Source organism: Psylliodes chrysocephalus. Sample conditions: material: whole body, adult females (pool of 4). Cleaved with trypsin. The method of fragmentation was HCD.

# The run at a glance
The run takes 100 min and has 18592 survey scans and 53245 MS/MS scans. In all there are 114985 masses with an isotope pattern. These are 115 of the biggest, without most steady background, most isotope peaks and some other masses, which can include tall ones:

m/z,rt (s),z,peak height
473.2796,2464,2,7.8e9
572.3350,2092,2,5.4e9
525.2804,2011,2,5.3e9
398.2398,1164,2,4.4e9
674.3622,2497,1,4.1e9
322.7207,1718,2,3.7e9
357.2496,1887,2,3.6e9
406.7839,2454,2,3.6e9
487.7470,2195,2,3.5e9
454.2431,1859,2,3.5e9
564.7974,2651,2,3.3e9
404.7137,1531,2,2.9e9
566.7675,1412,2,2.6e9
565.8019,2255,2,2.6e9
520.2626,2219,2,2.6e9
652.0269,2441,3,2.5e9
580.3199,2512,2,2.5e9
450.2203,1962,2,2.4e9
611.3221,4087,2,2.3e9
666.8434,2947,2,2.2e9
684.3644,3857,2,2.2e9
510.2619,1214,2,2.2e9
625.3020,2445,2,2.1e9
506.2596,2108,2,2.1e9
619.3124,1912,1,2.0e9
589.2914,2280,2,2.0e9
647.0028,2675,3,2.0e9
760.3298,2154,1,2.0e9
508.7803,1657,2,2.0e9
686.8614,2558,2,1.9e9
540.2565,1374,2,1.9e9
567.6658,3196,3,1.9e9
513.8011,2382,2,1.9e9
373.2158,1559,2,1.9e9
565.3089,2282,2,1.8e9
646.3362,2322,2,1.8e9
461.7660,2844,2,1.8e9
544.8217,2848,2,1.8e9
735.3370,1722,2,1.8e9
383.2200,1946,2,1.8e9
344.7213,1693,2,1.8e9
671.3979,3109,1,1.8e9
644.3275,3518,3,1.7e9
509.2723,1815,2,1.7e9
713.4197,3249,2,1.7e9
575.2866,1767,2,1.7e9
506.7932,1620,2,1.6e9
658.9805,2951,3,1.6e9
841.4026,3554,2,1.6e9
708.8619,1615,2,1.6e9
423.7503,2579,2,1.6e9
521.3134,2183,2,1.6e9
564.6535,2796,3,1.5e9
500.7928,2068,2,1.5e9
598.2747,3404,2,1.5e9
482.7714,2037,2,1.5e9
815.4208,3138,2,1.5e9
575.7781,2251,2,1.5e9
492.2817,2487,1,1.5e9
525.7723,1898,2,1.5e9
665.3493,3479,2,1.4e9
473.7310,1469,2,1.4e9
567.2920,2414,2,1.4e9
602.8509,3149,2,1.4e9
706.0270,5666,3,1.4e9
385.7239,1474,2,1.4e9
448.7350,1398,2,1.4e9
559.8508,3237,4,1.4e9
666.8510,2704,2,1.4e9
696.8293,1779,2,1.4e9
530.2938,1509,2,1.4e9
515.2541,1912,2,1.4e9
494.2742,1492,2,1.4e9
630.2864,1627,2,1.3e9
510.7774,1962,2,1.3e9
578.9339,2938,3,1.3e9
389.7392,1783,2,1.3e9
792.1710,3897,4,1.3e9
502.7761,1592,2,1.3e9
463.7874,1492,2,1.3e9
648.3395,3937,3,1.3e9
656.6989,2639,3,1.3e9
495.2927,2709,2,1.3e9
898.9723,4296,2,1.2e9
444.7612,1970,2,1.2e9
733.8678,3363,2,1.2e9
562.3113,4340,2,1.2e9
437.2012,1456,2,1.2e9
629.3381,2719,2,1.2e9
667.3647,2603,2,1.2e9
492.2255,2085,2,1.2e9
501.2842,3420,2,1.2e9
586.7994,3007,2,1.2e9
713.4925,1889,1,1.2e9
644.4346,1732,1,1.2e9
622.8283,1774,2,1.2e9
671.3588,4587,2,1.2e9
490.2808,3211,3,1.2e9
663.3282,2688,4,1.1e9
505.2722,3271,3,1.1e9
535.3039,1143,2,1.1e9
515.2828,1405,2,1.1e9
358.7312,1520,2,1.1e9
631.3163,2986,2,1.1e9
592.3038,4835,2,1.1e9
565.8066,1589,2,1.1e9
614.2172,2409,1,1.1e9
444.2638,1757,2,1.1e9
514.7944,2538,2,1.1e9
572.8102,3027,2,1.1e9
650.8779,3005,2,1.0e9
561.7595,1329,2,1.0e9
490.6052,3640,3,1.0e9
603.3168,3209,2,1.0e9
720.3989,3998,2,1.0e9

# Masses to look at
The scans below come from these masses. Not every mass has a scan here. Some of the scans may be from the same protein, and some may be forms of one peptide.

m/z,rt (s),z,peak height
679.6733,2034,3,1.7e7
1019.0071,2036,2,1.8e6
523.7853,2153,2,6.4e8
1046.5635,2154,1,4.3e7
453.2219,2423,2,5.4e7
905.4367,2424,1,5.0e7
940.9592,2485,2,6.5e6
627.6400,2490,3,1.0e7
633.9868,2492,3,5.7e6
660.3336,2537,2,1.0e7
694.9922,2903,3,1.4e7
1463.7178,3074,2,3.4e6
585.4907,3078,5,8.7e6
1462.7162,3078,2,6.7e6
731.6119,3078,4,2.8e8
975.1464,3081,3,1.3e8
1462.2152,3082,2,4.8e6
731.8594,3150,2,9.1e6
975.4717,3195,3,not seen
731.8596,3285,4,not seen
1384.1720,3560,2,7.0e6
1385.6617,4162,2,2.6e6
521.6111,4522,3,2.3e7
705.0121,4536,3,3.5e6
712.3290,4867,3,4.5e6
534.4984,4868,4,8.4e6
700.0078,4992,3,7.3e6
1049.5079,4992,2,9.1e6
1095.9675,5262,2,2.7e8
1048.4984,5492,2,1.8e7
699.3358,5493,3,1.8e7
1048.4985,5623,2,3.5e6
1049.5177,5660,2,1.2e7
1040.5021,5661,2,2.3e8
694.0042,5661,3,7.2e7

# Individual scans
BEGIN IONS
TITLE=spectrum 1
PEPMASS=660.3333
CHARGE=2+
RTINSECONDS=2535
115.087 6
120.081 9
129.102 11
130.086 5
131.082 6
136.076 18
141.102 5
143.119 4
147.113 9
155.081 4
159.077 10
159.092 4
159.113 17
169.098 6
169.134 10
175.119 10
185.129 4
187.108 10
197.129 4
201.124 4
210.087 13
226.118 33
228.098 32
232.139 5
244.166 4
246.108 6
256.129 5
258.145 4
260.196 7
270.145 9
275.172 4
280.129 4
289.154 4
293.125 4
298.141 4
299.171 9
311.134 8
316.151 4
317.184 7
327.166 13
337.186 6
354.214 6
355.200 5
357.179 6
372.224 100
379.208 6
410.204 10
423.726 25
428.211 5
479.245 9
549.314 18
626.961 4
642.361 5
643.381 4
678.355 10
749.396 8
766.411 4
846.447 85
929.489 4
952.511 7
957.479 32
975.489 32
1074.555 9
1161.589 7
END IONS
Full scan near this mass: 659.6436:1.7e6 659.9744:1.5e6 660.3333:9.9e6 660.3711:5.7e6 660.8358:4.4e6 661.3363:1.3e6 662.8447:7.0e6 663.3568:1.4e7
Assignments:
ion	m/z
imm. F	120.081
a2+	131.082
PA-CO internal	141.102
b2+	159.077
SV-CO internal	159.113
PA internal	169.098
y1+	175.119
SV internal	187.108
b3-H2O+	228.098
y2+	232.139
b3+	246.108
T(+27.99)PA-H2O internal	280.129
T(+27.99)PA internal	298.141
SVT(+27.99) internal	316.151
b4-H2O+	327.166
y3+	379.208
y8++	423.726
y9-H2O++	479.245
y5+	549.314
y6+	678.355
y7+	749.396
y8+	846.447
y9-H2O+	957.479
y9+	975.489
y10+	1074.555
y11+	1161.589
Leading candidate: ASSVT(+27.99)PAEGLFGR (90%)
Source protein: Uncharacterized protein (PSYICH_LOCUS2143, A0A9P0CI49)

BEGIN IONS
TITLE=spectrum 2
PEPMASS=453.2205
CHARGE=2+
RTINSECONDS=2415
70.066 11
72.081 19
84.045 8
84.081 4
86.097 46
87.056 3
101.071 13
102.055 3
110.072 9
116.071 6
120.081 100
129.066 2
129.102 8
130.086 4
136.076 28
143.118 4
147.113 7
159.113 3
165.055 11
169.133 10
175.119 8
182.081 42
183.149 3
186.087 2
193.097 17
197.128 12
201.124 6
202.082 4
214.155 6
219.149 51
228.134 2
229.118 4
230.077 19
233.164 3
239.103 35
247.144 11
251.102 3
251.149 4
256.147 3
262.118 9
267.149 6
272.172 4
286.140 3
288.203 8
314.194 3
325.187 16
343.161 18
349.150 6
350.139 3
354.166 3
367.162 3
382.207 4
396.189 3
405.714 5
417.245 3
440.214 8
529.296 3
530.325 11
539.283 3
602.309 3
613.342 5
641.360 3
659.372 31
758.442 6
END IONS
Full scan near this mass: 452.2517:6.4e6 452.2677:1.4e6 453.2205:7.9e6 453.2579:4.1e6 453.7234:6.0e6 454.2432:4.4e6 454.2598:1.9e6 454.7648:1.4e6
Assignments:
ion	m/z
imm. P	70.066
imm. V	72.081
imm. Q-NH3	84.045
imm. L/I	86.097
a1+	87.056
imm. Q	101.071
imm. Y	136.076
y1+	182.081
a2+	202.082
b2+	230.077
y2+	239.103
PVQ internal	325.187
b3+	343.161
y3-H2O+	349.150
y3-NH3+	350.139
y3+	367.162
PVQG internal	382.207
b4+	440.214
b5+	539.283
Leading candidate: NDLPVQGY (99%)
Source protein: Uncharacterized protein (PSYICH_LOCUS2143, A0A9P0CI49)

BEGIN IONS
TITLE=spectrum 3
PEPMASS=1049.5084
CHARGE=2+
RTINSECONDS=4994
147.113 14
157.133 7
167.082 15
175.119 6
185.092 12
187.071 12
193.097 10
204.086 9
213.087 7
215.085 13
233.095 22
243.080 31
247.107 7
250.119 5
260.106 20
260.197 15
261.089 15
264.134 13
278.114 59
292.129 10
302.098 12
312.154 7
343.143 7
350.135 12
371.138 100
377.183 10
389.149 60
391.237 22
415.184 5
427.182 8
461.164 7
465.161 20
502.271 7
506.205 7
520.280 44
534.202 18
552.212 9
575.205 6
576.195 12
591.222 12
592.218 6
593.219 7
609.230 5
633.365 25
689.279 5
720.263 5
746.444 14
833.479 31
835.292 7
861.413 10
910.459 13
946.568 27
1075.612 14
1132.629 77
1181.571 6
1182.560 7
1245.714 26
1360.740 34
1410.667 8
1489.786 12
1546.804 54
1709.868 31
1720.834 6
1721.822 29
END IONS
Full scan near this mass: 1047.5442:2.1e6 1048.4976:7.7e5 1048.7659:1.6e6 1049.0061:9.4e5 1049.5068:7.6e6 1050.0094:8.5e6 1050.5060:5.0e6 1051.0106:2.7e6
Assignments:
ion	m/z
y1+	147.113
GE internal	187.071
a2+	233.095
b2-H2O+	243.080
MQ internal	260.106
y2+	260.197
b2+	261.089
QY-CO internal	264.134
QY internal	292.129
GED internal	302.098
YGE internal	350.135
b3-H2O+	371.138
b3+	389.149
y3+	391.237
GEDL internal	415.184
YGED internal	465.161
y4-H2O+	502.271
y4+	520.280
b4-H2O+	534.202
b4+	552.212
b5-H2O+	591.222
b5+	609.230
y5+	633.365
b6-H2O+	720.263
y6+	746.444
y7+	833.479
b7-H2O+	835.292
y16-H2O++	910.459
y8+	946.568
y9+	1075.612
y10+	1132.629
y11+	1245.714
y12+	1360.740
y13+	1489.786
y14+	1546.804
y15+	1709.868
Leading candidate: Q(+0.98)MQYGEDLGELSLIEMLK (98%)
Source protein: Uncharacterized protein (PSYICH_LOCUS2143, A0A9P0CI49)

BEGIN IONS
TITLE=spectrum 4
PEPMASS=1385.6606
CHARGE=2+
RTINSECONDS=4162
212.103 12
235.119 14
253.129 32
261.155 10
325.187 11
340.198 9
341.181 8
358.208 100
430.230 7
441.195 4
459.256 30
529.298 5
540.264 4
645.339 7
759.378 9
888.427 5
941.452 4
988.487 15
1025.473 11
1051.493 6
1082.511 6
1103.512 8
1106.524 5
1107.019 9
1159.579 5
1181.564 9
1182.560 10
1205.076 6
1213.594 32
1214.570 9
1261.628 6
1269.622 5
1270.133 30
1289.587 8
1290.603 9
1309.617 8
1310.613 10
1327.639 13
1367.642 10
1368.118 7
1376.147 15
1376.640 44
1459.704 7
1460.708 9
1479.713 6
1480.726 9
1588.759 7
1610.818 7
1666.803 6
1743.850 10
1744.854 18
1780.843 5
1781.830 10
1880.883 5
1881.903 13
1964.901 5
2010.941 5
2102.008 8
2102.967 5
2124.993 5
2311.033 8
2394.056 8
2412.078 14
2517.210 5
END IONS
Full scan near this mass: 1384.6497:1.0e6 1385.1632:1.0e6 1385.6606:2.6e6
Assignments:
ion	m/z
PN internal	212.103
y2+	261.155
PVQ internal	325.187
y3-H2O+	340.198
y3-NH3+	341.181
y3+	358.208
b4+	441.195
y4+	459.256
b5+	540.264
y5+	645.339
y6+	759.378
b8+	888.427
b17++	941.452
y8+	988.487
b9+	1025.473
b10+	1082.511
y9+	1103.512
y19-NH3++	1106.524
y19-NH3++ isotope	1107.019
b11+	1181.564
b11+ isotope	1182.560
y22++	1269.622
y22++ isotope	1270.133
y10+	1289.587
b12+	1309.617
b12+ isotope	1310.613
prec-NH3++	1376.147
prec-NH3++ isotope	1376.640
y12+	1459.704
y12+ isotope	1460.708
b14+	1479.713
b14+ isotope	1480.726
y15+	1743.850
y15+ isotope	1744.854
b16+	1780.843
y16+	1880.883
b17+	1881.903
b21-NH3+	2394.056
Leading candidate: N(+0.98)DLPVQGYHGVQGLWDTQNWTPNK isolated at M+2 (65%); or NDLPVQ(+0.98)GYHGVQGLWDTQNWTPNK isolated at M+2 (15%); or NDLPVQGYHGVQ(+0.98)GLWDTQNWTPNK isolated at M+2 (10%)
Source protein: Uncharacterized protein (PSYICH_LOCUS2143, A0A9P0CI49)

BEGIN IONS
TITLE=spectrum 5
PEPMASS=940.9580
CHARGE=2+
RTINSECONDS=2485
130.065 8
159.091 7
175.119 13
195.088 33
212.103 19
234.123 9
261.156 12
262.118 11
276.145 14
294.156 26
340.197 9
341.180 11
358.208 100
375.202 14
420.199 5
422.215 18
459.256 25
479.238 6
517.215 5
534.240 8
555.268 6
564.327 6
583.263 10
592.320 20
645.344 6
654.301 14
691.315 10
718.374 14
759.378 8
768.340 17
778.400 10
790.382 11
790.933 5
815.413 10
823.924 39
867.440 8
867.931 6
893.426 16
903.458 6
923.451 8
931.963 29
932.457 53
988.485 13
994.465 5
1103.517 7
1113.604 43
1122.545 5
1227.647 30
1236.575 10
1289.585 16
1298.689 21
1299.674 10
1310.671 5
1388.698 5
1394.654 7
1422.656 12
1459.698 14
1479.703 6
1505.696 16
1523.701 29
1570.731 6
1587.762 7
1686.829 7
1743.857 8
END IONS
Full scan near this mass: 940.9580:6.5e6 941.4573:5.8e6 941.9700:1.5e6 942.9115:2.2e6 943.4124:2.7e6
Assignments:
ion	m/z
imm. W	159.091
b2+	195.088
PN internal	212.103
y2+	261.156
b3-H2O+	276.145
b3+	294.156
y3-H2O+	340.197
y3-NH3+	341.180
y3+	358.208
b4+	422.215
y4+	459.256
b5+	479.238
a6+	564.327
b6+	592.320
y6+	759.378
b7+	778.400
b8+	893.426
y8+	988.485
b9+	994.465
y9+	1103.517
b11+	1236.575
y10+	1289.585
a12+	1394.654
b12+	1422.656
y12+	1459.698
b13-H2O+	1505.696
b13+	1523.701
y13-NH3+	1570.731
y13+	1587.762
y14+	1686.829
y15+	1743.857
Leading candidate: HGVQGLWDTQNWTPNK (99%)
Source protein: Uncharacterized protein (PSYICH_LOCUS2143, A0A9P0CI49)

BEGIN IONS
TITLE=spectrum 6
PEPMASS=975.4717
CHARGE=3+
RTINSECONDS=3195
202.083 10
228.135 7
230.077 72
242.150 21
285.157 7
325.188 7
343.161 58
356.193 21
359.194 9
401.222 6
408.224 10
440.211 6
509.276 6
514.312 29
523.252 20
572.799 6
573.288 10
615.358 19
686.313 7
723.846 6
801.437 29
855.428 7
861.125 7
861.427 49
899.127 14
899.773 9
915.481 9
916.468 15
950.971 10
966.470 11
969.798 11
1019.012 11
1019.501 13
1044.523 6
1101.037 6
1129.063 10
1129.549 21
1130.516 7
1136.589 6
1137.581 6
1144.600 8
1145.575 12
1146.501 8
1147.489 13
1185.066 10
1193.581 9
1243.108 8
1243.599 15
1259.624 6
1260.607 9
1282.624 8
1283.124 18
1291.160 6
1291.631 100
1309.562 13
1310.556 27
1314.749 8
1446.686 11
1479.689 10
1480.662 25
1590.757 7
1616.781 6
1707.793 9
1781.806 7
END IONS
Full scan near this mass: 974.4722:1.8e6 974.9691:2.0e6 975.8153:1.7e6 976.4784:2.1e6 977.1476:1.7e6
Compared with scan 2, this peptide measures about 2018.97 Da heavier. The peaks in common include scan 2's b2+, b3+ and b4+.
Assignments:
ion	m/z
a2+	202.083
VQ internal	228.135
b2+	230.077
VQG internal	285.157
PVQ internal	325.188
b3+	343.161
y6++	401.222
b4+	440.211
y4+	514.312
y9++	573.288
y5+	615.358
y11++	723.846
y6+	801.437
y22+++	861.427
y7+	916.468
y16++	950.971
prec-NH3+++	969.798
y17++	1019.501
y8+	1044.523
y18++	1101.037
y19++	1129.549
y9+	1145.575
y20-NH3++	1185.066
y20++	1193.581
y21++	1243.108
y21++ isotope	1243.599
y10+	1260.607
y22-H2O++	1282.624
y22-NH3++	1283.124
y22++	1291.631
y11+	1446.686
y13+	1616.781
Leading candidate: NDLPVQGYHGVQGLWDTQN(+0.98)WTPNKR (90%); or NDLPVQGYHGVQGLWDTQ(+0.98)NWTPNKR (10%)
Source protein: Uncharacterized protein (PSYICH_LOCUS2143, A0A9P0CI49)

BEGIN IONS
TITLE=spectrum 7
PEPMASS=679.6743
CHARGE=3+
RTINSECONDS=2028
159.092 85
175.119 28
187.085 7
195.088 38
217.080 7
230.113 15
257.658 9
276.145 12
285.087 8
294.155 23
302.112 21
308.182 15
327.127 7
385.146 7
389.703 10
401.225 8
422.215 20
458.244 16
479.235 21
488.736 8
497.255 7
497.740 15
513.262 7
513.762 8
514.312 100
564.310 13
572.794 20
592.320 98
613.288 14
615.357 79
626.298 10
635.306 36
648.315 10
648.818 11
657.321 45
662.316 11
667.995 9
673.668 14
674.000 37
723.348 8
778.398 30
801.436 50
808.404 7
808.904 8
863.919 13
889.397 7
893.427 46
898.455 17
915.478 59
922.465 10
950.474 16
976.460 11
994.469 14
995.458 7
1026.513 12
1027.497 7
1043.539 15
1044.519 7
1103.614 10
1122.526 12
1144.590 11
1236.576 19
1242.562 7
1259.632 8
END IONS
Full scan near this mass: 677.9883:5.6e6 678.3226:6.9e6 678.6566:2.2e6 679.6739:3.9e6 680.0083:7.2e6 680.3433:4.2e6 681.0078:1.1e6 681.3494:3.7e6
Compared with scan 5, the neutral mass is about 156.10 Da heavier. The peaks in common include scan 5's b3+, b4+, b5+, b6+, b7+, b8+, b9+ and b11+. Shifted by that mass: scan 5's y3+ to 514.312 (y4+ here), y4+ to 615.357 (y5+ here), y6+ to 915.478 (y7+ here), y8+ to 1144.590 (y9+ here).
Assignments:
ion	m/z
imm. W	159.092
y1+	175.119
b2+	195.088
DT internal	217.080
TQ internal	230.113
y4++	257.658
b3-H2O+	276.145
b3+	294.155
WD internal	302.112
y5++	308.182
b7++	389.703
y6++	401.225
b4+	422.215
y7++	458.244
b5+	479.235
b9-H2O++	488.736
b9++	497.740
y8-H2O++	513.262
y8-NH3++	513.762
y4+	514.312
y9++	572.794
b6+	592.320
y5+	615.357
prec-H2O+++	673.668
prec-NH3+++	674.000
y11++	723.348
b7+	778.398
y6+	801.436
y13++	808.404
y13++ isotope	808.904
y14-NH3++	863.919
b8+	893.427
y7-NH3+	898.455
y7+	915.478
y16++	950.474
b9-H2O+	976.460
b9+	994.469
y8-NH3+	1026.513
y8+	1043.539
b10+	1122.526
y9+	1144.590
b11+	1236.576
Leading candidate: HGVQGLWDTQNWTPNKR (99%)
Source protein: Uncharacterized protein (PSYICH_LOCUS2143, A0A9P0CI49)

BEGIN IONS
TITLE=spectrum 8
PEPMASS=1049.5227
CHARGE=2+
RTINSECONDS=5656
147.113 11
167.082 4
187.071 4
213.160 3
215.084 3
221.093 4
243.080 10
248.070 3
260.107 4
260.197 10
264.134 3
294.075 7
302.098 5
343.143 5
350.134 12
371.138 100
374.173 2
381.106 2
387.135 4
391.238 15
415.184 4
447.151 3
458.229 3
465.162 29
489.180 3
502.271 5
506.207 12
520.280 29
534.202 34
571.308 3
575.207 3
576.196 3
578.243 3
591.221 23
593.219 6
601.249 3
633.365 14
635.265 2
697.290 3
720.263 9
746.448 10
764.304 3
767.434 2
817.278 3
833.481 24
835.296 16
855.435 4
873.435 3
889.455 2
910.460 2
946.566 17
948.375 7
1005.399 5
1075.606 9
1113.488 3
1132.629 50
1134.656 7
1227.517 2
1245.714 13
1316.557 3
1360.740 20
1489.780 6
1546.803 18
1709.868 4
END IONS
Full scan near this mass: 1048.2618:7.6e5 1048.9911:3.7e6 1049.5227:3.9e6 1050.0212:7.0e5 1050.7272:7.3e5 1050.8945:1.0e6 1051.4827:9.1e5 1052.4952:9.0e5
Assignments:
ion	m/z
y1+	147.113
GE internal	187.071
YG internal	221.093
b2-NH3+	243.080
b2+	260.107
y2+	260.197
GED internal	302.098
YGE internal	350.134
b3-NH3+	371.138
IEM internal	374.173
y3+	391.238
GEDL internal	415.184
YGED internal	465.162
y4-H2O+	502.271
y4+	520.280
b4-NH3+	534.202
b5-NH3+	591.221
y5+	633.365
b6-NH3+	720.263
y6+	746.448
y7+	833.481
b7-NH3+	835.296
y15++	855.435
y16-H2O++	910.460
y8+	946.566
b8-NH3+	948.375
b9-NH3+	1005.399
y9+	1075.606
y10+	1132.629
y11+	1245.714
y12+	1360.740
y13+	1489.780
y14+	1546.803
y15+	1709.868
Leading candidate: QMQYGEDLGELSLIEMLK isolated at M+1 (98%)
Source protein: Uncharacterized protein (PSYICH_LOCUS2143, A0A9P0CI49)

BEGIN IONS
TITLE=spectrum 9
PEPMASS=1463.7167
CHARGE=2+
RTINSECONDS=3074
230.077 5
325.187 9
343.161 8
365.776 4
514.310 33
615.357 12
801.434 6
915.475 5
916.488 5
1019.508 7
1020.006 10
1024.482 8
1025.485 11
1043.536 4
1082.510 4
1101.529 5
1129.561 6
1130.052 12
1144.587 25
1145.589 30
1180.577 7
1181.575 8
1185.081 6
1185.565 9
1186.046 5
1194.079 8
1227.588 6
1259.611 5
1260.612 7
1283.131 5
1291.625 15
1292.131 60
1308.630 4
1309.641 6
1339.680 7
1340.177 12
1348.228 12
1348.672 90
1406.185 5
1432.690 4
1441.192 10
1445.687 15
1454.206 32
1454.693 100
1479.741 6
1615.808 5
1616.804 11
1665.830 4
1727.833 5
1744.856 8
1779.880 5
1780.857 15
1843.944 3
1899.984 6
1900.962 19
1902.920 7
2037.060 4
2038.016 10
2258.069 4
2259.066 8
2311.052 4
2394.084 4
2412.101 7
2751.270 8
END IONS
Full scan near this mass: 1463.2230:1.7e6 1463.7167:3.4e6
Assignments:
ion	m/z
b2+	230.077
PVQ internal	325.187
b3+	343.161
y4+	514.310
y5+	615.357
y6+	801.434
y7+	915.475
y17++	1019.508
y17++ isotope	1020.006
b9+	1024.482
b9+ isotope	1025.485
y8+	1043.536
y19++	1129.561
y9+	1144.587
y9+ isotope	1145.589
b11+	1180.577
b11+ isotope	1181.575
y10+	1259.611
y10+ isotope	1260.612
y22-NH3++	1283.131
y22++	1291.625
y22++ isotope	1292.131
b12+	1309.641
y23-NH3++	1339.680
y23-NH3++ isotope	1340.177
y11+	1445.687
prec-NH3++	1454.206
b14+	1479.741
y13+	1615.808
y13+ isotope	1616.804
b15+	1665.830
y14-NH3+	1727.833
y14+	1744.856
b16+	1780.857
y15+	1843.944
y16+	1900.962
y17+	2038.016
y19+	2258.069
y19+ isotope	2259.066
b21-NH3+	2394.084
Leading candidate: NDLPVQGYHGVQ(+0.98)GLWDTQNWTPNKR isolated at M+2 (90%)
Source protein: Uncharacterized protein (PSYICH_LOCUS2143, A0A9P0CI49)

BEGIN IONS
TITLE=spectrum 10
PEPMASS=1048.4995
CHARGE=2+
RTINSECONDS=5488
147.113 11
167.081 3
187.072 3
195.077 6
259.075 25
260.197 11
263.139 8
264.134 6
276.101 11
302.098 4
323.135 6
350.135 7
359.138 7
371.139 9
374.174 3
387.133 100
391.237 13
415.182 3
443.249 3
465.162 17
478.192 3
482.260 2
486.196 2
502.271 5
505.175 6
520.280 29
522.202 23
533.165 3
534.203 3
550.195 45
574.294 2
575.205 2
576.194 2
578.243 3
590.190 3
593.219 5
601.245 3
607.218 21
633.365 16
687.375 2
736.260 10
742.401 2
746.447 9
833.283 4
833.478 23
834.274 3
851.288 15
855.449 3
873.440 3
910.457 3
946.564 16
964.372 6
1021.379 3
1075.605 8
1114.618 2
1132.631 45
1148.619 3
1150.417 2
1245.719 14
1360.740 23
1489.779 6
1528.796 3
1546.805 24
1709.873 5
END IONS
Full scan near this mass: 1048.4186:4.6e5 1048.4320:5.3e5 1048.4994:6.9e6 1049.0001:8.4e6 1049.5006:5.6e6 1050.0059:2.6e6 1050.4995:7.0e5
Against scan 3, the neutral mass is about 2.02 Da lighter. Recurring here: scan 3's y8+, y9+, y10+, y11+, y12+, y13+, y14+ and y15+. Moved by the same mass: scan 3's b2+ to 259.075, b3+ to 387.133, b4+ to 550.195, b5+ to 607.218.
Assignments:
ion	m/z
y1+	147.113
GE internal	187.072
b2-CH4SO+	195.077
b2+	259.075
y2+	260.197
M(+15.99)Q internal	276.101
GED internal	302.098
b3-CH4SO+	323.135
YGE internal	350.135
a3+	359.138
IEM internal	374.174
b3+	387.133
y3+	391.237
GEDL internal	415.182
ELSL internal	443.249
YGED internal	465.162
QYGE internal	478.192
b4-CH4SO+	486.196
y4-H2O+	502.271
y4+	520.280
a4+	522.202
b4-NH3+	533.165
b4+	550.195
b5-NH3+	590.190
b5+	607.218
y5+	633.365
b6+	736.260
y6+	746.447
b7-H2O+	833.283
y7+	833.478
b7+	851.288
y16-H2O++	910.457
y8+	946.564
b8+	964.372
y9+	1075.605
y10-H2O+	1114.618
y10+	1132.631
y11+	1245.719
y12+	1360.740
y13+	1489.779
y14-H2O+	1528.796
y14+	1546.805
y15+	1709.873
Leading candidate: (-17.03)-QM(+15.99)QYGEDLGELSLIEMLK (99%)
Source protein: Uncharacterized protein (PSYICH_LOCUS2143, A0A9P0CI49)

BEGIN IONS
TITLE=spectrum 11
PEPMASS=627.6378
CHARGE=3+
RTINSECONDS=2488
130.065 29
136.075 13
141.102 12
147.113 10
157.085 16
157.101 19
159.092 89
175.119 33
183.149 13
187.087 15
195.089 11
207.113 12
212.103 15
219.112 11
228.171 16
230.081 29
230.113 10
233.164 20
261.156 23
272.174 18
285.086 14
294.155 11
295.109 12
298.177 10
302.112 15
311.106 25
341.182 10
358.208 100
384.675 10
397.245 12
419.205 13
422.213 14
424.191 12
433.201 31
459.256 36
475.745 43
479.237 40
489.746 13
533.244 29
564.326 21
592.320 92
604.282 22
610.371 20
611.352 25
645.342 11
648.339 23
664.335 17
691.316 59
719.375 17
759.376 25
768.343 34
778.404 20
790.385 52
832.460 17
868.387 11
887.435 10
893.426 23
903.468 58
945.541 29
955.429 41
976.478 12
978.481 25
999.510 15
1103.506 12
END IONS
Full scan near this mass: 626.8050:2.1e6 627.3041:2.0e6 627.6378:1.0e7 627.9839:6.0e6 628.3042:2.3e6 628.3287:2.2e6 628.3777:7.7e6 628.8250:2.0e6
Same neutral mass as scan 5, in a different charge state and at about the same time. Shared peaks include that scan's b6+, b7+, b8+, y2+, y3+, y4+, y6+ and y9+.
Assignments:
ion	m/z
y1+	147.113
imm. W	159.092
b2+	195.089
y2+	261.156
b3+	294.155
y3-NH3+	341.182
y3+	358.208
b4+	422.213
y4+	459.256
b5+	479.237
a6+	564.326
b6+	592.320
y5+	645.342
y6+	759.376
b7+	778.404
y7+	887.435
b8+	893.426
b9-H2O+	976.478
y9+	1103.506
Leading candidate: HGVQGLWDTQNWTPNK (99%)
Source protein: Uncharacterized protein (PSYICH_LOCUS2143, A0A9P0CI49)

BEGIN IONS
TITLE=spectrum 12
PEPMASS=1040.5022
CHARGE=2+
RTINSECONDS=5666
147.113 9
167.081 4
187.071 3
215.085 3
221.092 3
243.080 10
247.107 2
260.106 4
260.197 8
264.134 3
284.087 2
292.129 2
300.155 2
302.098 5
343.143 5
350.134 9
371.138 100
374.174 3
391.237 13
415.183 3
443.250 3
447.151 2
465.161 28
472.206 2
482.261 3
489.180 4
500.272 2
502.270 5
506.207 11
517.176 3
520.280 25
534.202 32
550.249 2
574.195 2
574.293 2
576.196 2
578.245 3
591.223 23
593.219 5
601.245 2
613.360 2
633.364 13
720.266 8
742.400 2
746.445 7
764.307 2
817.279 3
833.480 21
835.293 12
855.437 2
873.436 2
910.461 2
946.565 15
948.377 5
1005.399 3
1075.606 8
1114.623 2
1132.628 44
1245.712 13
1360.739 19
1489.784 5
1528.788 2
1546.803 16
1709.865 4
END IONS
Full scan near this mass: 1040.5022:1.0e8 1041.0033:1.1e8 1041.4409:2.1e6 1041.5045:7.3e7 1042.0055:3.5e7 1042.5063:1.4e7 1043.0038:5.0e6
Compared with scan 10, this peptide measures about 15.99 Da lighter. The peaks in common include that scan's y8+, y9+, y10+, y11+, y12+, y13+, y14+ and y15+. Shifted by that mass: scan 10's b2+ to 243.080, b3+ to 371.138, b4+ to 534.202, b5+ to 591.223, b6+ to 720.266.
Assignments:
ion	m/z
y1+	147.113
GE internal	187.071
a2+	215.085
YG internal	221.092
b2+	243.080
MQ internal	260.106
y2+	260.197
QY-CO internal	264.134
GED-H2O internal	284.087
QY internal	292.129
LGE internal	300.155
GED internal	302.098
a3+	343.143
YGE internal	350.134
b3+	371.138
IEM internal	374.174
y3+	391.237
GEDL internal	415.183
ELSL internal	443.250
YGED internal	465.161
y4-H2O+	502.270
a4+	506.207
b4-NH3+	517.176
y4+	520.280
b4+	534.202
b5-NH3+	574.195
b5+	591.223
y5+	633.364
b6+	720.266
y6+	746.445
b7-H2O+	817.279
y7+	833.480
b7+	835.293
y15++	855.437
y16-H2O++	910.461
y8+	946.565
b8+	948.377
b9+	1005.399
y9+	1075.606
y10-H2O+	1114.623
y10+	1132.628
y11+	1245.712
y12+	1360.739
y13+	1489.784
y14-H2O+	1528.788
y14+	1546.803
y15+	1709.865
Leading candidate: (-17.03)-QMQYGEDLGELSLIEMLK (99%)
Source protein: Uncharacterized protein (PSYICH_LOCUS2143, A0A9P0CI49)

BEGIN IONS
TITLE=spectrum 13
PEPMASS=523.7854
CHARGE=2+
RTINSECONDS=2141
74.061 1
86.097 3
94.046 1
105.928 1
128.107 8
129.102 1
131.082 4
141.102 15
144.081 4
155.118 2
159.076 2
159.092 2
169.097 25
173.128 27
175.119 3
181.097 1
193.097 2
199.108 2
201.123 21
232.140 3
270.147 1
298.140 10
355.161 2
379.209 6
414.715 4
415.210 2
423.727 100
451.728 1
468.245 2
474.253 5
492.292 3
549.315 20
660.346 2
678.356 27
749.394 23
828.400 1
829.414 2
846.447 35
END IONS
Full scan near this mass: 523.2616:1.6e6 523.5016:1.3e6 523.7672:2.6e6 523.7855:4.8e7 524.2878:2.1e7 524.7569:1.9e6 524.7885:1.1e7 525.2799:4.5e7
Against scan 1, the neutral mass is about 273.10 Da lighter. The peaks in common include scan 1's y1+, y2+, y3+, y5+, y6+, y7+, y8+ and y8++.
Assignments:
ion	m/z
imm. T	74.061
imm. L/I	86.097
PA-CO internal	141.102
PA internal	169.097
a2+	173.128
y1+	175.119
TP-H2O internal	181.097
TP internal	199.108
b2+	201.123
y2+	232.140
TPA internal	270.147
PAE internal	298.140
PAEG internal	355.161
y3+	379.209
y8-NH3++	415.210
y8++	423.727
PAEGL internal	468.245
y9++	474.253
y4+	492.292
y5+	549.315
y6-H2O+	660.346
y6+	678.356
y7+	749.394
y8-NH3+	829.414
y8+	846.447
Leading candidate: VTPAEGLFGR (99%)
Source protein: Uncharacterized protein (PSYICH_LOCUS2143, A0A9P0CI49)

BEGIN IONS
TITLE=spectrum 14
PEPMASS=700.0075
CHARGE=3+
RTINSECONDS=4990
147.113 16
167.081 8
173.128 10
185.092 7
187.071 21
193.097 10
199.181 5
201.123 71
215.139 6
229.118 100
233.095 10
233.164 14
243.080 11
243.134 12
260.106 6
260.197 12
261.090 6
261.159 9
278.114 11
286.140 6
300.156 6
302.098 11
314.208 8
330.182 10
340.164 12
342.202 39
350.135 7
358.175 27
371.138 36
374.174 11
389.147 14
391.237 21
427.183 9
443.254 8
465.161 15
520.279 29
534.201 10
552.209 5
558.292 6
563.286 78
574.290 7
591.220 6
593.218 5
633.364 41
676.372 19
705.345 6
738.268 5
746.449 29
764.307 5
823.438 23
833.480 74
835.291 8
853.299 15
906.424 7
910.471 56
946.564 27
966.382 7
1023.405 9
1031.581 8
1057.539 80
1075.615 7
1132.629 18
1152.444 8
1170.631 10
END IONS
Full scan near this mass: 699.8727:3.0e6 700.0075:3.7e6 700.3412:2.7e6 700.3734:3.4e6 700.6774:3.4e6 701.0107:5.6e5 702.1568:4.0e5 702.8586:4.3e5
Same neutral mass as scan 3, at another charge and at about the same time. Shared peaks include that scan's y3+, y4+, y5+, y6+, y7+, y8+, y9+ and y10+.
Assignments:
ion	m/z
y1+	147.113
LS-CO internal	173.128
GE internal	187.071
LS internal	201.123
EL-CO internal	215.139
DL internal	229.118
a2+	233.095
b2-H2O+	243.080
EL internal	243.134
MQ internal	260.106
y2+	260.197
b2+	261.090
DLG internal	286.140
LGE internal	300.156
GED internal	302.098
LSL internal	314.208
YGE internal	350.135
b3-H2O+	371.138
IEM internal	374.174
b3+	389.147
y3+	391.237
YGED internal	465.161
y4+	520.279
b4-H2O+	534.201
b4+	552.209
b5-H2O+	591.220
y5+	633.364
b6+	738.268
y6+	746.449
y7+	833.480
b7-H2O+	835.291
b7+	853.299
y16-H2O++	910.471
y8+	946.564
b8+	966.382
b9+	1023.405
y9+	1075.615
y10+	1132.629
b10+	1152.444
Leading candidate: Q(+0.98)MQYGEDLGELSLIEMLK (95%); or QMQ(+0.98)YGEDLGELSLIEMLK (5%)
Source protein: Uncharacterized protein (PSYICH_LOCUS2143, A0A9P0CI49)

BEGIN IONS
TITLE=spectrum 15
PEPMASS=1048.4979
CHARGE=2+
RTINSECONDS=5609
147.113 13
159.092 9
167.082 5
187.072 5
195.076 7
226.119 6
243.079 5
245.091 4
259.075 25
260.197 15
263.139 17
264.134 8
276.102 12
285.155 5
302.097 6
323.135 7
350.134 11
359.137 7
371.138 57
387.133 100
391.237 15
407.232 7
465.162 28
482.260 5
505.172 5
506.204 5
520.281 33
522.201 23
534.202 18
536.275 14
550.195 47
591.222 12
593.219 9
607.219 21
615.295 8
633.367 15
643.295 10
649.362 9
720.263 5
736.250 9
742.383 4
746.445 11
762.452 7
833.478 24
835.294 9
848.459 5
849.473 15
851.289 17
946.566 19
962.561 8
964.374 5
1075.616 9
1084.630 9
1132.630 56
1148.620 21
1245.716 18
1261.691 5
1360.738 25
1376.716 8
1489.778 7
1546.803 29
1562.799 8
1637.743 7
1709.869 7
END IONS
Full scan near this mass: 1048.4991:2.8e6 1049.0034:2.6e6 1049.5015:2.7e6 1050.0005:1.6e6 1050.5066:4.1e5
The same precursor as scan 10, but 2 min later. Shared peaks include that scan's y8+, y9+, y10+, y11+, y12+, y13+, y14+ and y15+.
Assignments:
ion	m/z
y1+	147.113
GE internal	187.072
b2-CH4SO+	195.076
b2+	259.075
y2+	260.197
M(+15.99)Q internal	276.102
GED internal	302.097
b3-CH4SO+	323.135
YGE internal	350.134
a3+	359.137
b3+	387.133
y3+	391.237
YGED internal	465.162
y4+	520.281
a4+	522.201
b4+	550.195
b5+	607.219
y5+	633.367
y6+	746.445
y7+	833.478
b7+	851.289
y8+	946.566
b8+	964.374
y9+	1075.616
y10+	1132.630
y11+	1245.716
y12+	1360.738
y13+	1489.778
y14+	1546.803
y15+	1709.869
Leading candidate: (-17.03)-QM(+15.99)QYGEDLGELSLIEMLK (99%)
Source protein: Uncharacterized protein (PSYICH_LOCUS2143, A0A9P0CI49)

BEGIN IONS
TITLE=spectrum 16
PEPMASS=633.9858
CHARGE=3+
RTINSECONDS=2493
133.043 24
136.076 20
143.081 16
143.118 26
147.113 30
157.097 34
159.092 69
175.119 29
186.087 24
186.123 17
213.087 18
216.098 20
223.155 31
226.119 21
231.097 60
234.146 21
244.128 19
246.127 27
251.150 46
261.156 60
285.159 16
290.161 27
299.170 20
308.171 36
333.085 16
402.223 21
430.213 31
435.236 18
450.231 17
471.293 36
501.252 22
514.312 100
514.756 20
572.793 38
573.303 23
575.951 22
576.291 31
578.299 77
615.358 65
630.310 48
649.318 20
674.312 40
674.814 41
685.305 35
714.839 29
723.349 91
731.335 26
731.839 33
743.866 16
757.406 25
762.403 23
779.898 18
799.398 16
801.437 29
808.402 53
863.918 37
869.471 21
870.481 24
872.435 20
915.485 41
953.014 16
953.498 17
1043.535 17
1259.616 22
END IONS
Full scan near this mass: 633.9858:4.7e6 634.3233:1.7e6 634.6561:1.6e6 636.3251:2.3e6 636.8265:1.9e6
Against scan 7, the neutral mass is about 137.07 Da lighter. The peaks in common include that scan's y4+, y5+, y6+, y7+, y8+, y9++, y11++ and y13++.
Assignments:
ion	m/z
b2+	157.097
imm. W	159.092
y1+	175.119
b3+	285.159
QGL internal	299.170
y4+	514.312
y9++	572.793
y5+	615.358
y10++	630.310
y11-NH3++	714.839
y11++	723.349
y12++	779.898
y13-H2O++	799.398
y6+	801.437
y13++	808.402
y14-NH3++	863.918
y14++	872.435
y7+	915.485
y8+	1043.535
y10+	1259.616
Leading candidate: GVQGLWDTQNWTPNKR (99%)
Source protein: Uncharacterized protein (PSYICH_LOCUS2143, A0A9P0CI49)

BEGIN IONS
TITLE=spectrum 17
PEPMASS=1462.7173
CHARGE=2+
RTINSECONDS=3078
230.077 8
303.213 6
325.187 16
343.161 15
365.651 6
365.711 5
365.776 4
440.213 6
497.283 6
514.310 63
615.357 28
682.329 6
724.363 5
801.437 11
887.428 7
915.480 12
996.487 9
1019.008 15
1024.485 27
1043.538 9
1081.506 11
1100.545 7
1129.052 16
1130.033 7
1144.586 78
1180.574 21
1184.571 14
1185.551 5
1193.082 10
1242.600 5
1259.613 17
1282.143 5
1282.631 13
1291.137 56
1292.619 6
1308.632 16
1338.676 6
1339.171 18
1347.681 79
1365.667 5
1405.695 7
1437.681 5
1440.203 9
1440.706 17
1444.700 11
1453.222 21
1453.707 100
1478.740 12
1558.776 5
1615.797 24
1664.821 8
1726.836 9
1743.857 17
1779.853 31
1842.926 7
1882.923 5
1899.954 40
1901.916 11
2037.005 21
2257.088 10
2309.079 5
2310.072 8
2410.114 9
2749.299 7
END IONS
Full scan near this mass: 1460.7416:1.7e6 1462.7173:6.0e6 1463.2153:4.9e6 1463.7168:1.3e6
Assignments:
ion	m/z
b2+	230.077
y2+	303.213
PVQ internal	325.187
b3+	343.161
b4+	440.213
y4-NH3+	497.283
y4+	514.310
y5+	615.357
PVQGYH internal	682.329
b7+	724.363
y6+	801.437
b8+	887.428
y7+	915.480
a9+	996.487
y17++	1019.008
b9+	1024.485
y8+	1043.538
b10+	1081.506
y18++	1100.545
y19++	1129.052
y9+	1144.586
b11+	1180.574
y20-NH3++	1184.571
y20++	1193.082
y10+	1259.613
y22-H2O++	1282.143
y22-NH3++	1282.631
y22++	1291.137
b12+	1308.632
y23-H2O++	1338.676
y23-NH3++	1339.171
y23++	1347.681
b13+	1365.667
prec-H2O++	1453.222
prec-NH3++	1453.707
b14+	1478.740
y12+	1558.776
y13+	1615.797
b15+	1664.821
y14-NH3+	1726.836
y14+	1743.857
b16+	1779.853
y15+	1842.926
y16-NH3+	1882.923
y16+	1899.954
y17+	2037.005
y19+	2257.088
b20+	2309.079
b20+ isotope	2310.072
b21+	2410.114
b24+	2749.299
Leading candidate: NDLPVQGYHGVQGLWDTQNWTPNKR isolated at M+1 (99%)
Source protein: Uncharacterized protein (PSYICH_LOCUS2143, A0A9P0CI49)

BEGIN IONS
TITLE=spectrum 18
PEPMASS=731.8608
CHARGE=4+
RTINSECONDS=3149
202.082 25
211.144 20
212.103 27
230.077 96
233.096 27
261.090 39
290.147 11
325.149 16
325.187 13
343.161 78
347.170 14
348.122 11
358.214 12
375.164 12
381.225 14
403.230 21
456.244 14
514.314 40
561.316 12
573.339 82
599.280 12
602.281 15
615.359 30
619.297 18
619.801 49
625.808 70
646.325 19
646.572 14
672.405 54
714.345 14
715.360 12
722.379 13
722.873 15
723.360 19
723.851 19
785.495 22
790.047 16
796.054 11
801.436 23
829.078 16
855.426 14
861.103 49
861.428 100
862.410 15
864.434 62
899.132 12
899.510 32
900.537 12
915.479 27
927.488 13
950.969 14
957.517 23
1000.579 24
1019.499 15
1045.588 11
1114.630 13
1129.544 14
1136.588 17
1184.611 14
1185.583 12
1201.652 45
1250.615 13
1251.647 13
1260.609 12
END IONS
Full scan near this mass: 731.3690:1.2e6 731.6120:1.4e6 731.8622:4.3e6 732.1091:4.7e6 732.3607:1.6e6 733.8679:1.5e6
The same neutral mass as scan 6, at another charge. A modification may sit on another residue here, which would move the fragments between the two sites. Recurring here: that scan's y5+, y6+, y10+, y11++, y16++, y17++, y19++ and y22+++.
Assignments:
ion	m/z
a2+	202.082
b2+	230.077
b3-H2O+	325.149
PVQ internal	325.187
b3+	343.161
y4+	514.314
y5+	615.359
y22++++	646.325
y22++++ isotope	646.572
y11++	723.851
y20+++	796.054
y6+	801.436
y21+++	829.078
y22+++	861.428
y23+++	899.132
y7+	915.479
y16++	950.969
y17++	1019.499
y19++	1129.544
y10+	1260.609
Leading candidate: NDLPVQGYHGVQGLWDTQ(+0.98)NWTPNKR (75%); or NDLPVQGYHGVQGLWDTQN(+0.98)WTPNKR (10%); or NDLPVQGYHGVQ(+0.98)GLWDTQNWTPNKR (10%)
Source protein: Uncharacterized protein (PSYICH_LOCUS2143, A0A9P0CI49)

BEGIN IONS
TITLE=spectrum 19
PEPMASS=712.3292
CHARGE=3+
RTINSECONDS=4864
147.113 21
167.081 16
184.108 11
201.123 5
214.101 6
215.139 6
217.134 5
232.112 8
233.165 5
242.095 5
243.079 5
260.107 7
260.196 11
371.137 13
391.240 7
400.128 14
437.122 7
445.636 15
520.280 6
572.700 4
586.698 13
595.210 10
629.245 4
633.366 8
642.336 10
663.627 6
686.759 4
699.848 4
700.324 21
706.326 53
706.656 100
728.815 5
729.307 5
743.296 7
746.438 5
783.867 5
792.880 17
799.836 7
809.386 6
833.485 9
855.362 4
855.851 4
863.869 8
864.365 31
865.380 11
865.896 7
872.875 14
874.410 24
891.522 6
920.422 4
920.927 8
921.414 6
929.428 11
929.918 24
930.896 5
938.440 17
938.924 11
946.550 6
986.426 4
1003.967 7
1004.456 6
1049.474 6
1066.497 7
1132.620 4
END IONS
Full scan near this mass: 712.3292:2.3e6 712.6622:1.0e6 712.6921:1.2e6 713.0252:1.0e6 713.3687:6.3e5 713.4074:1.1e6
Against scan 3, the neutral mass is about 36.96 Da heavier. The peaks in common include that scan's y1+, y2+, y3+, y4+, y5+, y6+, y7+ and y10+.
Assignments:
ion	m/z
y1+	147.113
LS internal	201.123
a2+	232.112
b2-H2O+	242.095
b2-NH3+	243.079
b2+	260.107
y2+	260.196
b3-NH3+	371.137
y3+	391.240
y4+	520.280
y5+	633.366
y12++	699.848
prec-H2O+++	706.326
prec-NH3+++	706.656
y6+	746.438
y14-H2O++	783.867
y14++	792.880
y7+	833.485
y15-NH3++	865.896
y15++	874.410
y16-H2O++	929.428
y16-NH3++	929.918
y16++	938.440
y17++	1003.967
y10+	1132.620
Leading candidate: QMQYGEDLGELSLIEMLK, carrying a calcium ion in place of two protons (+37.947 Da) at an undetermined site (90%)
Source protein: Uncharacterized protein (PSYICH_LOCUS2143, A0A9P0CI49)

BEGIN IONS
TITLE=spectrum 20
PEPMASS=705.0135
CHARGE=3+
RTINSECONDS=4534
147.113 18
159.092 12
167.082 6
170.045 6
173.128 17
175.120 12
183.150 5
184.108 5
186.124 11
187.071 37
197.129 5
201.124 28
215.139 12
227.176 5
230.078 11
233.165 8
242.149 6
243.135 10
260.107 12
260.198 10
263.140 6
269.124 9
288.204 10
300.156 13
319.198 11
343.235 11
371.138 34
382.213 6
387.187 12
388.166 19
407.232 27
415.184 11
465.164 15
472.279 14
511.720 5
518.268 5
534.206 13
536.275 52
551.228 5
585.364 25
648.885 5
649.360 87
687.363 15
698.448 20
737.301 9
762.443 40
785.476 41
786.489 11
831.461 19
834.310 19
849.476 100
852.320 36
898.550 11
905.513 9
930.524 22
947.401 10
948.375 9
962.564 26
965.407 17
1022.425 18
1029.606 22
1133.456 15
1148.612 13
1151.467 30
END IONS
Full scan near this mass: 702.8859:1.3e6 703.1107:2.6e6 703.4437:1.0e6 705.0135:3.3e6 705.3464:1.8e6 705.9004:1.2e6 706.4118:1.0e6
Relative to scan 19, this peptide measures about 21.95 Da lighter. Recurring here: scan 19's b2+, y1+ and y2+.
Assignments:
ion	m/z
y1+	147.113
LS-CO internal	173.128
GE internal	187.071
LS internal	201.124
EL-CO internal	215.139
LI internal	227.176
EL internal	243.135
b2+	260.107
y2+	260.198
LGE internal	300.156
y3-CH4SO+	343.235
b3-NH3+	371.138
GELS internal	387.187
b3+	388.166
y3+	407.232
GEDL internal	415.184
YGED internal	465.164
y4-CH4SO+	472.279
y4-H2O+	518.268
b4-NH3+	534.206
y4+	536.275
b4+	551.228
y5-CH4SO+	585.364
y5+	649.360
y6-CH4SO+	698.448
y6+	762.443
y7-CH4SO+	785.476
y7-H2O+	831.461
b7-H2O+	834.310
y7+	849.476
b7+	852.320
b8-H2O+	947.401
b8-NH3+	948.375
y8+	962.564
b8+	965.407
b9+	1022.425
b10-H2O+	1133.456
b10+	1151.467
Leading candidate: QMQYGEDLGELSLIEM(+15.99)LK (99%)
Source protein: Uncharacterized protein (PSYICH_LOCUS2143, A0A9P0CI49)

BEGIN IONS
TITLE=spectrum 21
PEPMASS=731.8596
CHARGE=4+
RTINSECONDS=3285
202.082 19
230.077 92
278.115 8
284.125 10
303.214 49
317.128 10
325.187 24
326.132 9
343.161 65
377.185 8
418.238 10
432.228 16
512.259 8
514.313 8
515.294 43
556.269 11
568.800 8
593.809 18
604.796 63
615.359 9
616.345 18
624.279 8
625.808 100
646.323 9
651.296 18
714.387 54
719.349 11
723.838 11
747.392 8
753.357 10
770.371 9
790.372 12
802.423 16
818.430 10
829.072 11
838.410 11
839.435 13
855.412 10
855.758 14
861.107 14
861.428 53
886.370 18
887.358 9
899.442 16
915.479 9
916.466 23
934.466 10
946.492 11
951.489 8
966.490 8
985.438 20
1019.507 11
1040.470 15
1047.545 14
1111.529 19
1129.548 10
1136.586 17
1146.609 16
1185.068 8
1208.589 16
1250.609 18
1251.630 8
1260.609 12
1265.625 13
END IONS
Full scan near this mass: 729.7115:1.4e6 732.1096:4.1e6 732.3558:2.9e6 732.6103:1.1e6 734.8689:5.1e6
The same neutral mass as scan 6, at another charge, but 2 min later. A modification may sit on another residue here, which would move the fragments between the two sites. Recurring here: that scan's b2+, b3+, y7+, y10+, y11++, y17++, y19++ and y22+++.
Assignments:
ion	m/z
a2+	202.082
b2+	230.077
y2+	303.214
PVQ internal	325.187
b3-NH3+	326.132
b3+	343.161
y3+	418.238
y4+	515.294
y5+	616.345
y22++++	646.323
y11++	723.838
y19+++	753.357
y6+	802.423
y21+++	829.072
y22+++	861.428
y7-NH3+	899.442
y7+	916.466
y17++	1019.507
y19++	1129.548
y20-NH3++	1185.068
y10+	1260.609
Leading candidate: NDLPVQGYHGVQGLWDTQNWTPN(+0.98)KR (98%)
Source protein: Uncharacterized protein (PSYICH_LOCUS2143, A0A9P0CI49)

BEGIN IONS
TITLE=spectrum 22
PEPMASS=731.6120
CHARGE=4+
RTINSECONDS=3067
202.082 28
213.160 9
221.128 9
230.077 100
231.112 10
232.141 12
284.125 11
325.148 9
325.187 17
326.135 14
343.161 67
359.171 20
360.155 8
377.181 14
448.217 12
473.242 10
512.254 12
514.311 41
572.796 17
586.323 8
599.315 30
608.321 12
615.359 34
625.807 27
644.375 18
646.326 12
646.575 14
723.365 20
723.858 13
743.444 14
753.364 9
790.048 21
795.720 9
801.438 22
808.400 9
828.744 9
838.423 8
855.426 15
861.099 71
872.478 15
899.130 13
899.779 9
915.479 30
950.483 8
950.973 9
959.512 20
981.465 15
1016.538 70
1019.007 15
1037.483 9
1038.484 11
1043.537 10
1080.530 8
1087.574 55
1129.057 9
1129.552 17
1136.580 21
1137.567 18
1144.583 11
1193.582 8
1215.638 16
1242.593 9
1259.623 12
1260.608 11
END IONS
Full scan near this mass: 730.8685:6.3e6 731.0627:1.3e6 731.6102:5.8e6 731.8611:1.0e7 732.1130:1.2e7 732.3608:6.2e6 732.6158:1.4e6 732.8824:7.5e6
Relative to scan 6, the neutral mass is about 0.97 Da lighter. Shared peaks include scan 6's b2+, b3+, y4+, y5+ and y6+. Moved by the same mass, divided by the ion's charge: that scan's y7+ to 915.479, y8+ to 1043.537, y9+ to 1144.583, y9++ to 572.796, y10+ to 1259.623.
Assignments:
ion	m/z
a2+	202.082
b2+	230.077
b3-H2O+	325.148
PVQ internal	325.187
b3-NH3+	326.135
b3+	343.161
VQGY internal	448.217
y4+	514.311
y9++	572.796
y5+	615.359
y20+++	795.720
y6+	801.438
y13++	808.400
y21+++	828.744
y22+++	861.099
y7+	915.479
y16++	950.483
y17++	1019.007
y8+	1043.537
y19++	1129.057
y19++ isotope	1129.552
y9+	1144.583
y10+	1259.623
Leading candidate: NDLPVQGYHGVQGLWDTQNWTPNKR (99%)
Source protein: Uncharacterized protein (PSYICH_LOCUS2143, A0A9P0CI49)

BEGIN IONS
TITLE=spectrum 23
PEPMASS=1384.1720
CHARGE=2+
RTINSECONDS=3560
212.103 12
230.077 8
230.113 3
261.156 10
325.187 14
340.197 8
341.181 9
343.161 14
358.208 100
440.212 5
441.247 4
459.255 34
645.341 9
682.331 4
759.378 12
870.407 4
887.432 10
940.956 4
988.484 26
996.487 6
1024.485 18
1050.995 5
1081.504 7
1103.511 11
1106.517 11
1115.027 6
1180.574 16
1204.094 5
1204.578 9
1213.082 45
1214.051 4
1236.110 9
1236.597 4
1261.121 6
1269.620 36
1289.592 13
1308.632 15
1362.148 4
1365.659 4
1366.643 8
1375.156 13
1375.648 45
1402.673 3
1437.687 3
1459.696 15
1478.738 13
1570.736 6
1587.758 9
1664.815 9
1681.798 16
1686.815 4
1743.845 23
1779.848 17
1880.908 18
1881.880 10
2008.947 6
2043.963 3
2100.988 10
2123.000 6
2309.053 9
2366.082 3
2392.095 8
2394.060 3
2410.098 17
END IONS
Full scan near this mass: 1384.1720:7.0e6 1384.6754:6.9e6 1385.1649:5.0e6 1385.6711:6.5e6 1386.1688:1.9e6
Against scan 22, this peptide measures about 156.09 Da lighter. Shared peaks include scan 22's b2+ and b3+. Moved by the same mass, divided by the ion's charge: scan 22's y6+ to 645.341 (y5+ here), y7+ to 759.378 (y6+ here), y9+ to 988.484 (y8+ here), y10+ to 1103.511 (y9+ here), y19++ to 1050.995 (y18++ here).
Assignments:
ion	m/z
PN internal	212.103
b2+	230.077
TQ internal	230.113
y2+	261.156
PVQ internal	325.187
y3-H2O+	340.197
y3-NH3+	341.181
b3+	343.161
y3+	358.208
b4+	440.212
y4-H2O+	441.247
y4+	459.255
y5+	645.341
PVQGYH internal	682.331
y6+	759.378
b8-NH3+	870.407
b8+	887.432
b17++	940.956
y8+	988.484
a9+	996.487
b9+	1024.485
y18++	1050.995
b10+	1081.504
y9+	1103.511
y19-NH3++	1106.517
y19++	1115.027
b11+	1180.574
y21-H2O++	1204.094
y21-NH3++	1204.578
y21++	1213.082
y22-NH3++	1261.121
y22++	1269.620
y10+	1289.592
b12+	1308.632
b13+	1365.659
prec-H2O++	1375.156
prec-NH3++	1375.648
y11+	1402.673
y12+	1459.696
b14+	1478.738
y13-NH3+	1570.736
y13+	1587.758
b15+	1664.815
y14+	1686.815
y15+	1743.845
b16+	1779.848
b17+	1880.908
b18+	2008.947
y17+	2043.963
y18+	2100.988
b19+	2123.000
b20+	2309.053
b21-H2O+	2392.095
Leading candidate: NDLPVQGYHGVQGLWDTQNWTPNK (99%)
Source protein: Uncharacterized protein (PSYICH_LOCUS2143, A0A9P0CI49)

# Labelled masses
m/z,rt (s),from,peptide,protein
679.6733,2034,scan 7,HGVQGLWDTQNWTPNKR,Uncharacterized protein (A0A9P0CI49)
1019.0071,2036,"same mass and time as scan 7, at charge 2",HGVQGLWDTQNWTPNKR,Uncharacterized protein (A0A9P0CI49)
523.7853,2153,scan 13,VTPAEGLFGR,Uncharacterized protein (A0A9P0CI49)
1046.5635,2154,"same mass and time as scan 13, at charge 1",VTPAEGLFGR,Uncharacterized protein (A0A9P0CI49)
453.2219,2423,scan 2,NDLPVQGY,Uncharacterized protein (A0A9P0CI49)
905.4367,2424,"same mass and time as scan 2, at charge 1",NDLPVQGY,Uncharacterized protein (A0A9P0CI49)
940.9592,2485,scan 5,HGVQGLWDTQNWTPNK,Uncharacterized protein (A0A9P0CI49)
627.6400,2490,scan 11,HGVQGLWDTQNWTPNK,Uncharacterized protein (A0A9P0CI49)
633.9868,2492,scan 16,GVQGLWDTQNWTPNKR,Uncharacterized protein (A0A9P0CI49)
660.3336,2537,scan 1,ASSVT(+27.99)PAEGLFGR,Uncharacterized protein (A0A9P0CI49)
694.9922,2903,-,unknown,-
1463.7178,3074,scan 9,NDLPVQGYHGVQ(+0.98)GLWDTQNWTPNKR isolated at M+2,Uncharacterized protein (A0A9P0CI49)
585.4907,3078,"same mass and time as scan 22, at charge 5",NDLPVQGYHGVQGLWDTQNWTPNKR,Uncharacterized protein (A0A9P0CI49)
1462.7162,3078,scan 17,NDLPVQGYHGVQGLWDTQNWTPNKR isolated at M+1,Uncharacterized protein (A0A9P0CI49)
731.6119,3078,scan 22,NDLPVQGYHGVQGLWDTQNWTPNKR,Uncharacterized protein (A0A9P0CI49)
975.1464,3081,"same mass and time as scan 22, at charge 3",NDLPVQGYHGVQGLWDTQNWTPNKR,Uncharacterized protein (A0A9P0CI49)
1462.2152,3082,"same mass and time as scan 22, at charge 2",NDLPVQGYHGVQGLWDTQNWTPNKR,Uncharacterized protein (A0A9P0CI49)
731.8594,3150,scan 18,NDLPVQGYHGVQGLWDTQ(+0.98)NWTPNKR (site uncertain),Uncharacterized protein (A0A9P0CI49)
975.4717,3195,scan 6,NDLPVQGYHGVQGLWDTQN(+0.98)WTPNKR (site uncertain),Uncharacterized protein (A0A9P0CI49)
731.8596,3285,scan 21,NDLPVQGYHGVQGLWDTQNWTPN(+0.98)KR,Uncharacterized protein (A0A9P0CI49)
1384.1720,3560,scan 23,NDLPVQGYHGVQGLWDTQNWTPNK,Uncharacterized protein (A0A9P0CI49)
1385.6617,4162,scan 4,N(+0.98)DLPVQGYHGVQGLWDTQNWTPNK isolated at M+2 (uncertain),Uncharacterized protein (A0A9P0CI49)
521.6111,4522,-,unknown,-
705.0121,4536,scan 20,QMQYGEDLGELSLIEM(+15.99)LK,Uncharacterized protein (A0A9P0CI49)
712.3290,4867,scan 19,QMQYGEDLGELSLIEMLK with a calcium ion in place of two protons (+37.947 Da); the site is not settled,Uncharacterized protein (A0A9P0CI49)
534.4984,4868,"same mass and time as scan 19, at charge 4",QMQYGEDLGELSLIEMLK with a calcium ion in place of two protons (+37.947 Da) (unlocalised),Uncharacterized protein (A0A9P0CI49)
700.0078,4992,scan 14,Q(+0.98)MQYGEDLGELSLIEMLK (site uncertain),Uncharacterized protein (A0A9P0CI49)
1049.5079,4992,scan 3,Q(+0.98)MQYGEDLGELSLIEMLK,Uncharacterized protein (A0A9P0CI49)
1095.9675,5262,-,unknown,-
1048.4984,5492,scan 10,(-17.03)-QM(+15.99)QYGEDLGELSLIEMLK,Uncharacterized protein (A0A9P0CI49)
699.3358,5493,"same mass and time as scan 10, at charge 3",(-17.03)-QM(+15.99)QYGEDLGELSLIEMLK,Uncharacterized protein (A0A9P0CI49)
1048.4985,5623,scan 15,(-17.03)-QM(+15.99)QYGEDLGELSLIEMLK,Uncharacterized protein (A0A9P0CI49)
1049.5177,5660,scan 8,QMQYGEDLGELSLIEMLK isolated at M+1,Uncharacterized protein (A0A9P0CI49)
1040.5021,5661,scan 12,(-17.03)-QMQYGEDLGELSLIEMLK,Uncharacterized protein (A0A9P0CI49)
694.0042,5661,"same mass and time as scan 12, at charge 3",(-17.03)-QMQYGEDLGELSLIEMLK,Uncharacterized protein (A0A9P0CI49)

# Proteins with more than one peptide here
- Scans 1, 2, 3, 4, 5, 6, 7, 8, 9, 10, 11, 12, 13, 14, 15, 16, 17, 18, 19, 20, 21, 22 and 23: 9 peptides of Uncharacterized protein (PSYICH_LOCUS2143, A0A9P0CI49). These scans cover residues 189-201, 206-230 and 239-256 of its 372 residues.